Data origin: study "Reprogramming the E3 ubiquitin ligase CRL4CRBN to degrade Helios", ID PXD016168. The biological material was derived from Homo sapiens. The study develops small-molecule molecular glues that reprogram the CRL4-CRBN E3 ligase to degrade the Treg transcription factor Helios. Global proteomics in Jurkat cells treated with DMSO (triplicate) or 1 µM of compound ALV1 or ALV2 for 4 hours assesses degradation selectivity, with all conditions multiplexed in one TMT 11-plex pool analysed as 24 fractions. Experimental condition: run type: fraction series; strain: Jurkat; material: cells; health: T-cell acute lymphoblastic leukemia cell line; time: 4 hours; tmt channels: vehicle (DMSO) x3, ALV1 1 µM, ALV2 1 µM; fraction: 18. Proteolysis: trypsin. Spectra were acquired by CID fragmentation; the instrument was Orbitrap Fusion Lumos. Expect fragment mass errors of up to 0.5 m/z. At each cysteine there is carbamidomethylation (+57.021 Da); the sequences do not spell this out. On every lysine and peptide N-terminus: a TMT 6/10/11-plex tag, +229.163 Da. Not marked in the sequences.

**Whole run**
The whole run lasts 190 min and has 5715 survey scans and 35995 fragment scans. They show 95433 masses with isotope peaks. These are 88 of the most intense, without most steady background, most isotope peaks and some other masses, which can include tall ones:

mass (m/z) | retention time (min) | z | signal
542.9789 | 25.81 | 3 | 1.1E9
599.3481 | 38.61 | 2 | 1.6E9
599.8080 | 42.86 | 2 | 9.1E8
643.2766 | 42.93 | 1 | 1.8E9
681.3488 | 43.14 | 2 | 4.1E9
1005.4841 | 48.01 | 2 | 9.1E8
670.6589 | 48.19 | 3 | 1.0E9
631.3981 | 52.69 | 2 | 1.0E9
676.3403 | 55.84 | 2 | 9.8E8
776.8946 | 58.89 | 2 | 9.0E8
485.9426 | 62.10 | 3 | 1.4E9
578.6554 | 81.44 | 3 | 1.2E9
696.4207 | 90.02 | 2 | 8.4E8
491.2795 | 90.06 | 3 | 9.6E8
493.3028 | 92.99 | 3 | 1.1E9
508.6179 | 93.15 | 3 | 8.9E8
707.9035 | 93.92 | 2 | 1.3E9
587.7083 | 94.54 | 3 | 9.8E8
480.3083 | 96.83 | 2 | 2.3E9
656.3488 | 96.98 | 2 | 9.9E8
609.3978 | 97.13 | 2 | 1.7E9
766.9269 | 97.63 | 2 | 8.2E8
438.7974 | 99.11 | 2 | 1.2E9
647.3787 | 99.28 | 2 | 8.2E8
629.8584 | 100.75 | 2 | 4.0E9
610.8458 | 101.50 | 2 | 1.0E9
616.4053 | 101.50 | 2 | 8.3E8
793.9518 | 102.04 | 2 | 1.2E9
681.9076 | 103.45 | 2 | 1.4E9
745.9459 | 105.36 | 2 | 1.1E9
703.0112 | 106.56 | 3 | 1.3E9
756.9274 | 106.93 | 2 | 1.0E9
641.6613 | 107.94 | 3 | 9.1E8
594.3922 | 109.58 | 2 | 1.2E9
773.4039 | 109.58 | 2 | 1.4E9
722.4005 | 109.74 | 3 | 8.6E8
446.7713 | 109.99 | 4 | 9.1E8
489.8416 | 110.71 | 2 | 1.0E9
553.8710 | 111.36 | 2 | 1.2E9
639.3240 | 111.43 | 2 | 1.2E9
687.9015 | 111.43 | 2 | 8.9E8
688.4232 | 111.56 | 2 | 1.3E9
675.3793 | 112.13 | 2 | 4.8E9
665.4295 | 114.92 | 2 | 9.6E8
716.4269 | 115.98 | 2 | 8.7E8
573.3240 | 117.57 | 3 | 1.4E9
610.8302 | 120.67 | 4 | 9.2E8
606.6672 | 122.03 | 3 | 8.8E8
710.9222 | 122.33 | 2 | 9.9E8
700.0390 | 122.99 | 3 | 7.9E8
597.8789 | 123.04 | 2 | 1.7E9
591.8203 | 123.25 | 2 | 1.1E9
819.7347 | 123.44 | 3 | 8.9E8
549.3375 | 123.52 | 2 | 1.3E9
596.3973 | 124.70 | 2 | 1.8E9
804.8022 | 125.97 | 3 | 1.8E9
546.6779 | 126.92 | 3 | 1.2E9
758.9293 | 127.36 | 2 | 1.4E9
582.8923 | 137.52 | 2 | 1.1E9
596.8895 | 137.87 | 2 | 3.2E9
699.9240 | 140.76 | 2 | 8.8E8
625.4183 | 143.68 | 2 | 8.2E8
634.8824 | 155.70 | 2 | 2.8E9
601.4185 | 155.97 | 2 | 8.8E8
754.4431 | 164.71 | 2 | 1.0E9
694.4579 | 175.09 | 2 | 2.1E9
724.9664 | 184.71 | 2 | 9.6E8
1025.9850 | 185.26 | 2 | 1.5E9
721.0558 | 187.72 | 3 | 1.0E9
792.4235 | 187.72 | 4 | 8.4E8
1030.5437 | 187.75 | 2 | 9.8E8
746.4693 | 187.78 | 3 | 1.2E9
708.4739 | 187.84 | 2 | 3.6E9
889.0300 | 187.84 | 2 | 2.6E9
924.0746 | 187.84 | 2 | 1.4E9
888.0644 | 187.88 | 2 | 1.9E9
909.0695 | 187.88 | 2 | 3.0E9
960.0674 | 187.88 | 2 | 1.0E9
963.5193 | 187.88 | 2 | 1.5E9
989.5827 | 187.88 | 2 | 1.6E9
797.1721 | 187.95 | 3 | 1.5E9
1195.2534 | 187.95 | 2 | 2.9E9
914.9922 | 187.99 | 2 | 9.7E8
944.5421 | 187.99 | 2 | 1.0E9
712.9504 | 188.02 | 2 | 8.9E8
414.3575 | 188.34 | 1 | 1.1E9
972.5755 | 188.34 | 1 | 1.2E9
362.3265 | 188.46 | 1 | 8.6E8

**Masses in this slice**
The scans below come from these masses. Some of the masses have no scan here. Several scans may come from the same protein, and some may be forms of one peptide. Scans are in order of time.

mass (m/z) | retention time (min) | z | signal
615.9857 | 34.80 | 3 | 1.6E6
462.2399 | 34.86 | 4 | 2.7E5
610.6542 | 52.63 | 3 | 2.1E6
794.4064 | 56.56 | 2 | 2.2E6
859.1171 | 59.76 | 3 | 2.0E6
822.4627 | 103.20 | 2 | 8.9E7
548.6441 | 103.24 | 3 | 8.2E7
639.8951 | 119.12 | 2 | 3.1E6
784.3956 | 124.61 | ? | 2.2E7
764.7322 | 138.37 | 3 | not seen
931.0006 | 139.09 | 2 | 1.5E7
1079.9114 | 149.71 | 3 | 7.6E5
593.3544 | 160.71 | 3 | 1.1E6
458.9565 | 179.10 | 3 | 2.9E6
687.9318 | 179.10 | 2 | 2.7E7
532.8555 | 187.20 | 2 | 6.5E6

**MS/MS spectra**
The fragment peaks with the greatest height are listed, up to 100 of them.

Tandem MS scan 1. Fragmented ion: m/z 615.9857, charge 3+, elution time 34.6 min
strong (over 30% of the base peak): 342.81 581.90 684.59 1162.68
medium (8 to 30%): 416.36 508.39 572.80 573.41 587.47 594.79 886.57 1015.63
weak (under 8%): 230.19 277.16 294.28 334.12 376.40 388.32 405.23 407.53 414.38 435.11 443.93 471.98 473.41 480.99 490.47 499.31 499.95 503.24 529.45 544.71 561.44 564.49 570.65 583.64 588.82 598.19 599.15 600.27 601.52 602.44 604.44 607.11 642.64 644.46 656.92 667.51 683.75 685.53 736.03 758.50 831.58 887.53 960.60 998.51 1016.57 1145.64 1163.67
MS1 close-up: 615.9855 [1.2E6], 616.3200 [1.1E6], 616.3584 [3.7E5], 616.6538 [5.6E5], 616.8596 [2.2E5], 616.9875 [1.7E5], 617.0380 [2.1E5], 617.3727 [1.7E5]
Interpretation: AIDDNQEM[Oxidation]PPNK (99%)
Peak identities:
y1: 376.40
y2: 490.47
y3: 587.47
y3^2: 294.28
y4: 684.59
y4^2: 342.81
y5: 831.58
y5^2: 416.36
y6: 960.60
y6^2: 480.99
b5: 758.50
b6: 886.57
b6^2: 443.93
b7: 1015.63
b7^2: 508.39
b8: 1162.68
b8^2: 581.90
b8-NH3: 1145.64
b8-H2O^2: 572.80
y4 iso1: 685.53
b6 iso1: 887.53
b7 iso1: 1016.57
b8 iso1: 1163.67

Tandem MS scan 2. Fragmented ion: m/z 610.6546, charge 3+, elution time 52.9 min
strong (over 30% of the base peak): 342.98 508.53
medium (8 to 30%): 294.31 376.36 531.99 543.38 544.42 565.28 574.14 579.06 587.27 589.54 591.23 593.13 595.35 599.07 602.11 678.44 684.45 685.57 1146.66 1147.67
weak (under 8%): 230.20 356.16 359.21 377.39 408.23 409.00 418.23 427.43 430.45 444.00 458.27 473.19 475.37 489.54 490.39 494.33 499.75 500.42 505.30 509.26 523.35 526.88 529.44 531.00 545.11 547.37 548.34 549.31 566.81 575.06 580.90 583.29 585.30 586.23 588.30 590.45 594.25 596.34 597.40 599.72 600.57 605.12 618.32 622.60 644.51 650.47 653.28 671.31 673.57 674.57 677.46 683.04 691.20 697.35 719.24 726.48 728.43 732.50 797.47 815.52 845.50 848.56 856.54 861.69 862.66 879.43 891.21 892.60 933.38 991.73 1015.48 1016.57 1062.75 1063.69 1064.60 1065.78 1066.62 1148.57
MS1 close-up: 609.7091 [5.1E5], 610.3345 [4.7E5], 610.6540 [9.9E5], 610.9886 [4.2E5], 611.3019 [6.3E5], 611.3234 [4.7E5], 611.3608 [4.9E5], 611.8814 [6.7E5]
Compared with scan 1, the neutral mass is about 15.99 Da lighter. The peaks in common include scan 1's b7, b7^2, y1, y3, y3^2, y4 and y4^2. Moved by the same mass, divided by the ion's charge: that scan's b8 to 1146.66, b8^2 to 574.14, y5 to 815.52.
Interpretation: AIDDNQEMPPNK (99%)
Peak identities:
y1: 376.36
y3: 587.27
y3^2: 294.31
y4: 684.45
y4^2: 342.98
y5: 815.52
b3: 529.44
b4: 644.51
b7: 1015.48
b7^2: 508.53
b8: 1146.66
b8^2: 574.14
y3 iso1: 588.30

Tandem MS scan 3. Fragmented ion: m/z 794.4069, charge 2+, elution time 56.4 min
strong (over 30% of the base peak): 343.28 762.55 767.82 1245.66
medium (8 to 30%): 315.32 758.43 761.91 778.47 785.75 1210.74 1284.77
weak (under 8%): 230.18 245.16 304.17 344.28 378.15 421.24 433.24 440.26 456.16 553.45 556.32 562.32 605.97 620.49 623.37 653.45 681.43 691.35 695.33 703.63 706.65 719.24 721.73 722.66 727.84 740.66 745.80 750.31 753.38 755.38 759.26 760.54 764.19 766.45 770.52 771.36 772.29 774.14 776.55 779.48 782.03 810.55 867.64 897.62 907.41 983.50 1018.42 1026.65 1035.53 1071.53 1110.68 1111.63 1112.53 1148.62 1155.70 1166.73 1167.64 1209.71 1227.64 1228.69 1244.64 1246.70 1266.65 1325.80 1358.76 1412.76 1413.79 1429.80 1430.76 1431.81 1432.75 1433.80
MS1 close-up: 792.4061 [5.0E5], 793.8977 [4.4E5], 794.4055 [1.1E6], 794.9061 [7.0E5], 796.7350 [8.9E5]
Interpretation: LPLQESEEEER (99%)
Peak identities:
y2: 304.17
y3: 433.24
y4: 562.32
y6: 778.47
y7: 907.41
y8: 1035.53
y10: 1245.66
b1: 343.28
b3: 553.45
b4: 681.43
b5: 810.55
b6: 897.62
b7: 1026.65
b8: 1155.70
b9: 1284.77
b10: 1413.79
y10-H2O: 1227.64
a1: 315.32
p-H2O^2: 785.75
y6 iso1: 779.48
y10 iso1: 1246.70

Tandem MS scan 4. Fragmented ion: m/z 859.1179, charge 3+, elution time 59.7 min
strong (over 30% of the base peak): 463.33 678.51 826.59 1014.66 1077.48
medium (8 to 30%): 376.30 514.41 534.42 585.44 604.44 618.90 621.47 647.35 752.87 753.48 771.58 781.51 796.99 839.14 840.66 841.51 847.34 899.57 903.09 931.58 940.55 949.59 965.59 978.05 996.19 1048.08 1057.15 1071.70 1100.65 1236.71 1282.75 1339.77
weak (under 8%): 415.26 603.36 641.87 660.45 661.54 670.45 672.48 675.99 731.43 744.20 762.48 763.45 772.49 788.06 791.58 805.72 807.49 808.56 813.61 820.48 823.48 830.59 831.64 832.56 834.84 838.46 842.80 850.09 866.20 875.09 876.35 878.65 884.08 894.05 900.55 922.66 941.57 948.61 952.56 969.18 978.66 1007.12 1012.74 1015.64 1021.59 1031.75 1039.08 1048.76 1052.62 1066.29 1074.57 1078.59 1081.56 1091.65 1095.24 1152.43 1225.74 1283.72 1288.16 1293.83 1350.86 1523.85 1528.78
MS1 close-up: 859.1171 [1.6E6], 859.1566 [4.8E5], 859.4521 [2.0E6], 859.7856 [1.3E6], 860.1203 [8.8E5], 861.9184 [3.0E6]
Interpretation: NAVASVQN[Deamidated]GPGGGPSSSSIGSASK (90%); alternatively NAVASVQ[Deamidated]NGPGGGPSSSSIGSASK (10%)
The fragments leave the site open.
Peak identities, taking the likeliest candidate:
y1: 376.30
y2: 463.33
y3: 534.42
y4: 621.47
y5: 678.51
y6: 791.58
y7: 878.65
y8: 965.59
y9: 1052.62
y11: 1236.71
y11^2: 618.90
y12: 1293.83
y12^2: 647.35
y13: 1350.86
y13^2: 675.99
y15^2: 752.87
y16^2: 781.51
y17^2: 839.14
y18^2: 903.09
y19^2: 952.56
y20^2: 996.19
y21^2: 1031.75
b2: 415.26
b3: 514.41
b4: 585.44
b5: 672.48
b6: 771.58
b7: 899.57
b8: 1014.66
b9: 1071.70
b11: 1225.74
b12: 1282.75
b12^2: 641.87
b13: 1339.77
b13^2: 670.45
b15: 1523.85
b15^2: 762.48
b19^2: 949.59
b20^2: 978.05
b21^2: 1021.59
b22^2: 1057.15
b23^2: 1100.65
y4-NH3: 604.44
y5-H2O: 660.45
y8-NH3: 948.61
b16-H2O^2: 796.99
b17-H2O^2: 840.66
b19-H2O^2: 940.55
b22-H2O^2: 1048.08
b7 iso1: 900.55
b8 iso1: 1015.64
b12 iso1: 1283.72

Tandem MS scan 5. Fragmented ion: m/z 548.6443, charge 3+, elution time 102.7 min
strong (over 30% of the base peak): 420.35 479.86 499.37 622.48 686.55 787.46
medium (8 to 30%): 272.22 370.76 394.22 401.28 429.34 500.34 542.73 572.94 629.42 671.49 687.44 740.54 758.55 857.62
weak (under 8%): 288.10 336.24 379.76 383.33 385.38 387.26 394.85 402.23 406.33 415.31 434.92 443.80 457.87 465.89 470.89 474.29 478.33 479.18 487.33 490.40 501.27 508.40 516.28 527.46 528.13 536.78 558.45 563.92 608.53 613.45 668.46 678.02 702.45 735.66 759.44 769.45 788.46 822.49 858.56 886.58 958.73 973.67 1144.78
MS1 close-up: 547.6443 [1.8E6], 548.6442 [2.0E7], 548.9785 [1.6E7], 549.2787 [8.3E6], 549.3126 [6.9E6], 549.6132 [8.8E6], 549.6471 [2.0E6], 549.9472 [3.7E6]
Interpretation: GGTLLSVTGEVEPR (99%)
Peak identities:
y2: 272.22
y3: 401.28
y4: 500.34
y5: 629.42
y6: 686.55
y7: 787.46
y7^2: 394.22
y8: 886.58
y8^2: 443.80
y9: 973.67
y9^2: 487.33
b4: 558.45
b5: 671.49
b6: 758.55
b7: 857.62
b7^2: 429.34
b8: 958.73
b8^2: 479.86
b9^2: 508.40
b10^2: 572.94
b11^2: 622.48
y6-H2O: 668.46
y9-H2O^2: 478.33
b6-H2O: 740.54
b7-H2O^2: 420.35
b8-H2O^2: 470.89
b9-H2O^2: 499.37
b10-H2O^2: 563.92
b11-H2O^2: 613.45
b12-H2O^2: 678.02
p-H2O^3: 542.73
y3 iso1: 402.23
y4 iso1: 501.27
y6 iso1: 687.44
b6 iso1: 759.44
y7 iso1: 788.46
b7 iso1: 858.56

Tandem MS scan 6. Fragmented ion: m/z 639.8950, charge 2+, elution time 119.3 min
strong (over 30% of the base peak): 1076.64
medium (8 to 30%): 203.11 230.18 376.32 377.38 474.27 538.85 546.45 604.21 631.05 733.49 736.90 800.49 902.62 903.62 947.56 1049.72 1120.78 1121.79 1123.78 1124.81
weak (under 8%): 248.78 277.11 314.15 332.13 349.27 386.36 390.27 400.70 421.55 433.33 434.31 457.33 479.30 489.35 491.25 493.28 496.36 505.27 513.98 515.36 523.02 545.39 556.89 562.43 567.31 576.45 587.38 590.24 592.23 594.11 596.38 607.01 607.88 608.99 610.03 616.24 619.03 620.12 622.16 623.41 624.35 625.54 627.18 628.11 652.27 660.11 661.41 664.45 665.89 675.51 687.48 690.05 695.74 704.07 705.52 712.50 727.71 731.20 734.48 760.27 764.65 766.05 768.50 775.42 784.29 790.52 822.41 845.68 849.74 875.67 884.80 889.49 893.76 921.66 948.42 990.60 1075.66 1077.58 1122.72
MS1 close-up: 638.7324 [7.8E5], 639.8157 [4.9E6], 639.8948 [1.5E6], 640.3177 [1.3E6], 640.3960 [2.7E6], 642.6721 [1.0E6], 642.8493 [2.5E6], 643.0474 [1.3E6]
Interpretation: FGGLEGLK (99%)
Peak identities:
y1: 376.32
y3: 546.45
y4: 675.51
y6: 845.68
y7: 902.62
b2: 434.31
b3: 491.25
b5: 733.49
b6: 790.52
b7: 903.62
b3-NH3: 474.27
a1: 349.27
a4: 576.45
a5: 705.52
p-H2O^2: 631.05
b5 iso1: 734.48

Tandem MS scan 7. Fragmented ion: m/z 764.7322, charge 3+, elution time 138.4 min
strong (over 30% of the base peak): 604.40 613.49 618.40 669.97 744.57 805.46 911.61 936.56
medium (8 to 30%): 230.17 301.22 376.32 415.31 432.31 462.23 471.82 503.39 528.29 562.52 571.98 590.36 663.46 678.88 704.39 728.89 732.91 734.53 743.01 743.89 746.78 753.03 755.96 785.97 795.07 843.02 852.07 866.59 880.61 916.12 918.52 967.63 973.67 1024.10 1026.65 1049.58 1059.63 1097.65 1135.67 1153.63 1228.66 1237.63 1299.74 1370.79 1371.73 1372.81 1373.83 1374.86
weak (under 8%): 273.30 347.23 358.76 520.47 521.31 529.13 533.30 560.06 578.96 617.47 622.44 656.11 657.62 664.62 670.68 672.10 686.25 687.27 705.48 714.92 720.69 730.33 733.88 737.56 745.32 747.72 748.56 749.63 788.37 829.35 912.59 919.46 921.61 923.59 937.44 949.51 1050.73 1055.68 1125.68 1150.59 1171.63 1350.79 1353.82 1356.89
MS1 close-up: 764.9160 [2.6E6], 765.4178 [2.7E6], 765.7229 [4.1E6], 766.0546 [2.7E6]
Interpretation: YGHELLISTLMTNGADTAR (99%)
Peak identities:
y3: 347.23
y4: 462.23
y5: 533.30
y6: 590.36
y7: 704.39
y8: 805.46
y9: 936.56
y10: 1049.58
y11: 1150.59
y12: 1237.63
y13: 1350.79
b4^2: 358.76
b5: 829.35
b5^2: 415.31
b6^2: 471.82
b7: 1055.68
b7^2: 528.29
b8^2: 571.98
b9^2: 622.44
b10: 1356.89
b10^2: 678.88
b11^2: 744.57
b12^2: 795.07
b13^2: 852.07
b14^2: 880.61
b15^2: 916.12
b16^2: 973.67
b17^2: 1024.10
b18^2: 1059.63
y8-NH3: 788.37
b2-H2O: 432.31
b9-H2O^2: 613.49
b10-H2O^2: 669.97
b12-H2O^2: 785.97
b13-H2O^2: 843.02
y7 iso1: 705.48
y9 iso1: 937.44
y10 iso1: 1050.73

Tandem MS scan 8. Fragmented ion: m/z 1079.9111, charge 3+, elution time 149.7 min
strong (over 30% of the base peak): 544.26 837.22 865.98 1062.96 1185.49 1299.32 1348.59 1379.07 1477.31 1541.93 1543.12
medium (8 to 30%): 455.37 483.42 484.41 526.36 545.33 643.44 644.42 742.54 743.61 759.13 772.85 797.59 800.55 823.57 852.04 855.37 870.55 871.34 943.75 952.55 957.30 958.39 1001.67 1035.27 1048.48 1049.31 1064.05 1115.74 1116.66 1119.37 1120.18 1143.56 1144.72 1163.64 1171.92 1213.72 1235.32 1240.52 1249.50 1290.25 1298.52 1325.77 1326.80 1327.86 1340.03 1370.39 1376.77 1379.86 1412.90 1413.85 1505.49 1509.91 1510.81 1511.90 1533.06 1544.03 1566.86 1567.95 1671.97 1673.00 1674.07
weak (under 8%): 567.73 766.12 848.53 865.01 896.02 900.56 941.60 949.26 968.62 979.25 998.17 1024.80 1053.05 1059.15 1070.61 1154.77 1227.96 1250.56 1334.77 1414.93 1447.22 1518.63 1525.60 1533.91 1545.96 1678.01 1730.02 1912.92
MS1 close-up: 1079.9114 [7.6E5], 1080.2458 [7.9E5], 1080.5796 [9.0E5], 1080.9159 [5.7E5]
Interpretation: GPVPGPR[Methyl]GPIPSGMQGPSPINMGAVVPQGSR (35%)
Peak identities:
y5: 544.26
y6: 643.44
y7: 742.54
y9: 870.55
y10: 1001.67
y11: 1115.74
y13: 1325.77
y15: 1509.91
y16: 1566.86
y29^3: 952.55
b3: 483.42
b10: 1171.92
b13: 1412.90
b15: 1671.97
b16^2: 865.01
b18^2: 957.30
b21^2: 1119.37
b25^2: 1298.52
y5-H2O: 526.36
b10-NH3: 1154.77
b20-H2O^2: 1053.05
a3: 455.37
y5 iso1: 545.33
y6 iso1: 644.42
y11 iso1: 1116.66
y13 iso1: 1326.80
b13 iso1: 1413.85
y15 iso1: 1510.81
b15 iso1: 1673.00

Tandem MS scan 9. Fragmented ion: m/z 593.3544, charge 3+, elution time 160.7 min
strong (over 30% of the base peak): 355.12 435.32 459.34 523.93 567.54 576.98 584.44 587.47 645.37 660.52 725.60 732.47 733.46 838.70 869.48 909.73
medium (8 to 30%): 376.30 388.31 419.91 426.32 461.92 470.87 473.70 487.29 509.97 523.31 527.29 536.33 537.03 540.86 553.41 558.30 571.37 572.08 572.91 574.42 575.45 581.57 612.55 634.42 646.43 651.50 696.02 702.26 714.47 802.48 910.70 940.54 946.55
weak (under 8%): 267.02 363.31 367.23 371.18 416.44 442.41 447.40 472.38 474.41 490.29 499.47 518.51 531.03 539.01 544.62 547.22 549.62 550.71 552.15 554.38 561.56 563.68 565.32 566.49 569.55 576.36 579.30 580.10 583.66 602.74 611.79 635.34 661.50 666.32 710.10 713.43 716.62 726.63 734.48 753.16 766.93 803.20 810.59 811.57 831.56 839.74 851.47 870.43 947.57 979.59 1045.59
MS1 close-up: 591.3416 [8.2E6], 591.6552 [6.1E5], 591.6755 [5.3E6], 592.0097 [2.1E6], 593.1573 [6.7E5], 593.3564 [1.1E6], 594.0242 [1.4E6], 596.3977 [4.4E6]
Interpretation: VLGLLLAHSADVNAR (99%)
Peak identities:
y4: 459.34
y5: 574.42
y6: 645.37
y7: 732.47
y8: 869.48
y8^2: 435.32
y9: 940.54
y9^2: 470.87
y10^2: 527.29
b2: 442.41
b3: 499.47
b4: 612.55
b6: 838.70
b7: 909.73
b8^2: 523.93
b9^2: 567.54
b11^2: 660.52
b12^2: 710.10
b14^2: 802.48
y7-H2O: 714.47
y8-H2O^2: 426.32
y9-H2O^2: 461.92
b11-H2O^2: 651.50
b5 or y14^2: 725.60
p-H2O^3: 587.47
y6 iso1: 646.43
y7 iso1: 733.46
b6 iso1: 839.74
y8 iso1: 870.43
b7 iso1: 910.70

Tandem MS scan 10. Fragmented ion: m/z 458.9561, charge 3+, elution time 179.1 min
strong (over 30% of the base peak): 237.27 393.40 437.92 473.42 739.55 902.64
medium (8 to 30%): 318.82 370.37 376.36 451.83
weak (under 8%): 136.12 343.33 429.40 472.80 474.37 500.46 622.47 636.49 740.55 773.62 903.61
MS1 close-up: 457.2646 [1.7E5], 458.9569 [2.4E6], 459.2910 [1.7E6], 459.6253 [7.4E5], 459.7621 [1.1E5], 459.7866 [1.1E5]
Interpretation: ILPWYPK (99%)
Peak identities:
y1: 376.36
y2: 473.42
y2^2: 237.27
y3: 636.49
y3^2: 318.82
b1: 343.33
b4: 739.55
b4^2: 370.37
b5: 902.64
b5^2: 451.83
imm(Y): 136.12
y2 iso1: 474.37
b4 iso1: 740.55
b5 iso1: 903.61

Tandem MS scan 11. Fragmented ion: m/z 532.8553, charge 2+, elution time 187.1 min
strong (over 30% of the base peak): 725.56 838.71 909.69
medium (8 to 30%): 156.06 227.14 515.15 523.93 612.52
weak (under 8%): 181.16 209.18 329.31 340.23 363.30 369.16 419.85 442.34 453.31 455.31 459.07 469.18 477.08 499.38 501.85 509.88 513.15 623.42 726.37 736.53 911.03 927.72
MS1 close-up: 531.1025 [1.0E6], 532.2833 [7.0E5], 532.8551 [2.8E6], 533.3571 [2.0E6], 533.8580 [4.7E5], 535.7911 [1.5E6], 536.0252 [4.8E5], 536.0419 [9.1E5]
Against scan 9, this peptide measures about 713.35 Da lighter. Shared peaks include that scan's b2, b3, b4, b6 and b7. Moved by the same mass: that scan's y8 to 156.06 (y1 here), y9 to 227.14 (y2 here).
Interpretation: VLGLLLAH (99%)
Peak identities:
y1: 156.06
y2: 227.14
y3: 340.23
y4: 453.31
y7: 736.53
b1: 329.31
b2: 442.34
b3: 499.38
b4: 612.52
b5: 725.56
b6: 838.71
b7: 909.69
y2-H2O: 209.18
p-H2O^2: 523.93
b5 iso1: 726.37

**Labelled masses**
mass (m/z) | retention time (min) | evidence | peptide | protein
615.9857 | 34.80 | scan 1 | AIDDNQEM[Oxidation]PPNK | THOC2
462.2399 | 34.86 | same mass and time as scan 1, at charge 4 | AIDDNQEM[Oxidation]PPNK | THOC2
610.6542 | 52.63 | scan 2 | AIDDNQEMPPNK | THOC2
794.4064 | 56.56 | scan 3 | LPLQESEEEER | SP100
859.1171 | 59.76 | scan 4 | NAVASVQN[Deamidated]GPGGGPSSSSIGSASK (site uncertain) | THOC2
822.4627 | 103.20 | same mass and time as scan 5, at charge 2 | GGTLLSVTGEVEPR | CSTF2 (or a close relative)
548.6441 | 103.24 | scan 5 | GGTLLSVTGEVEPR | CSTF2 (or a close relative)
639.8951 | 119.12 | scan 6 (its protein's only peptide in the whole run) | FGGLEGLK | PTPDC1 (rests on one peptide)
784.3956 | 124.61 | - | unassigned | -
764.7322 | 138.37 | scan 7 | YGHELLISTLMTNGADTAR | ANKRD52
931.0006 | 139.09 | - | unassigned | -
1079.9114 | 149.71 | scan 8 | GPVPGPR[Methyl]GPIPSGMQGPSPINMGAVVPQGSR (only a guess) | CSTF2, if the peptide is right
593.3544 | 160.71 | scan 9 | VLGLLLAHSADVNAR | ANKRD52
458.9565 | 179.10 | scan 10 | ILPWYPK | THOC2
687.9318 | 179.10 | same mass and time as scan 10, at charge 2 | ILPWYPK | THOC2
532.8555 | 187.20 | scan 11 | VLGLLLAH | ANKRD52

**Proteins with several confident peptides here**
- Scans 1, 2, 4 and 10: 3 peptides of THO complex subunit 2 (THOC2, Q8NI27). These scans cover residues 912-923, 1130-1136 and 1195-1218 of its 1593 residues.
- Scans 7, 9 and 11: 3 peptides of Serine/threonine-protein phosphatase 6 regulatory ankyrin repeat subunit C (ANKRD52, Q8NB46). These scans cover residues 89-103 and 349-367 of its 1076 residues.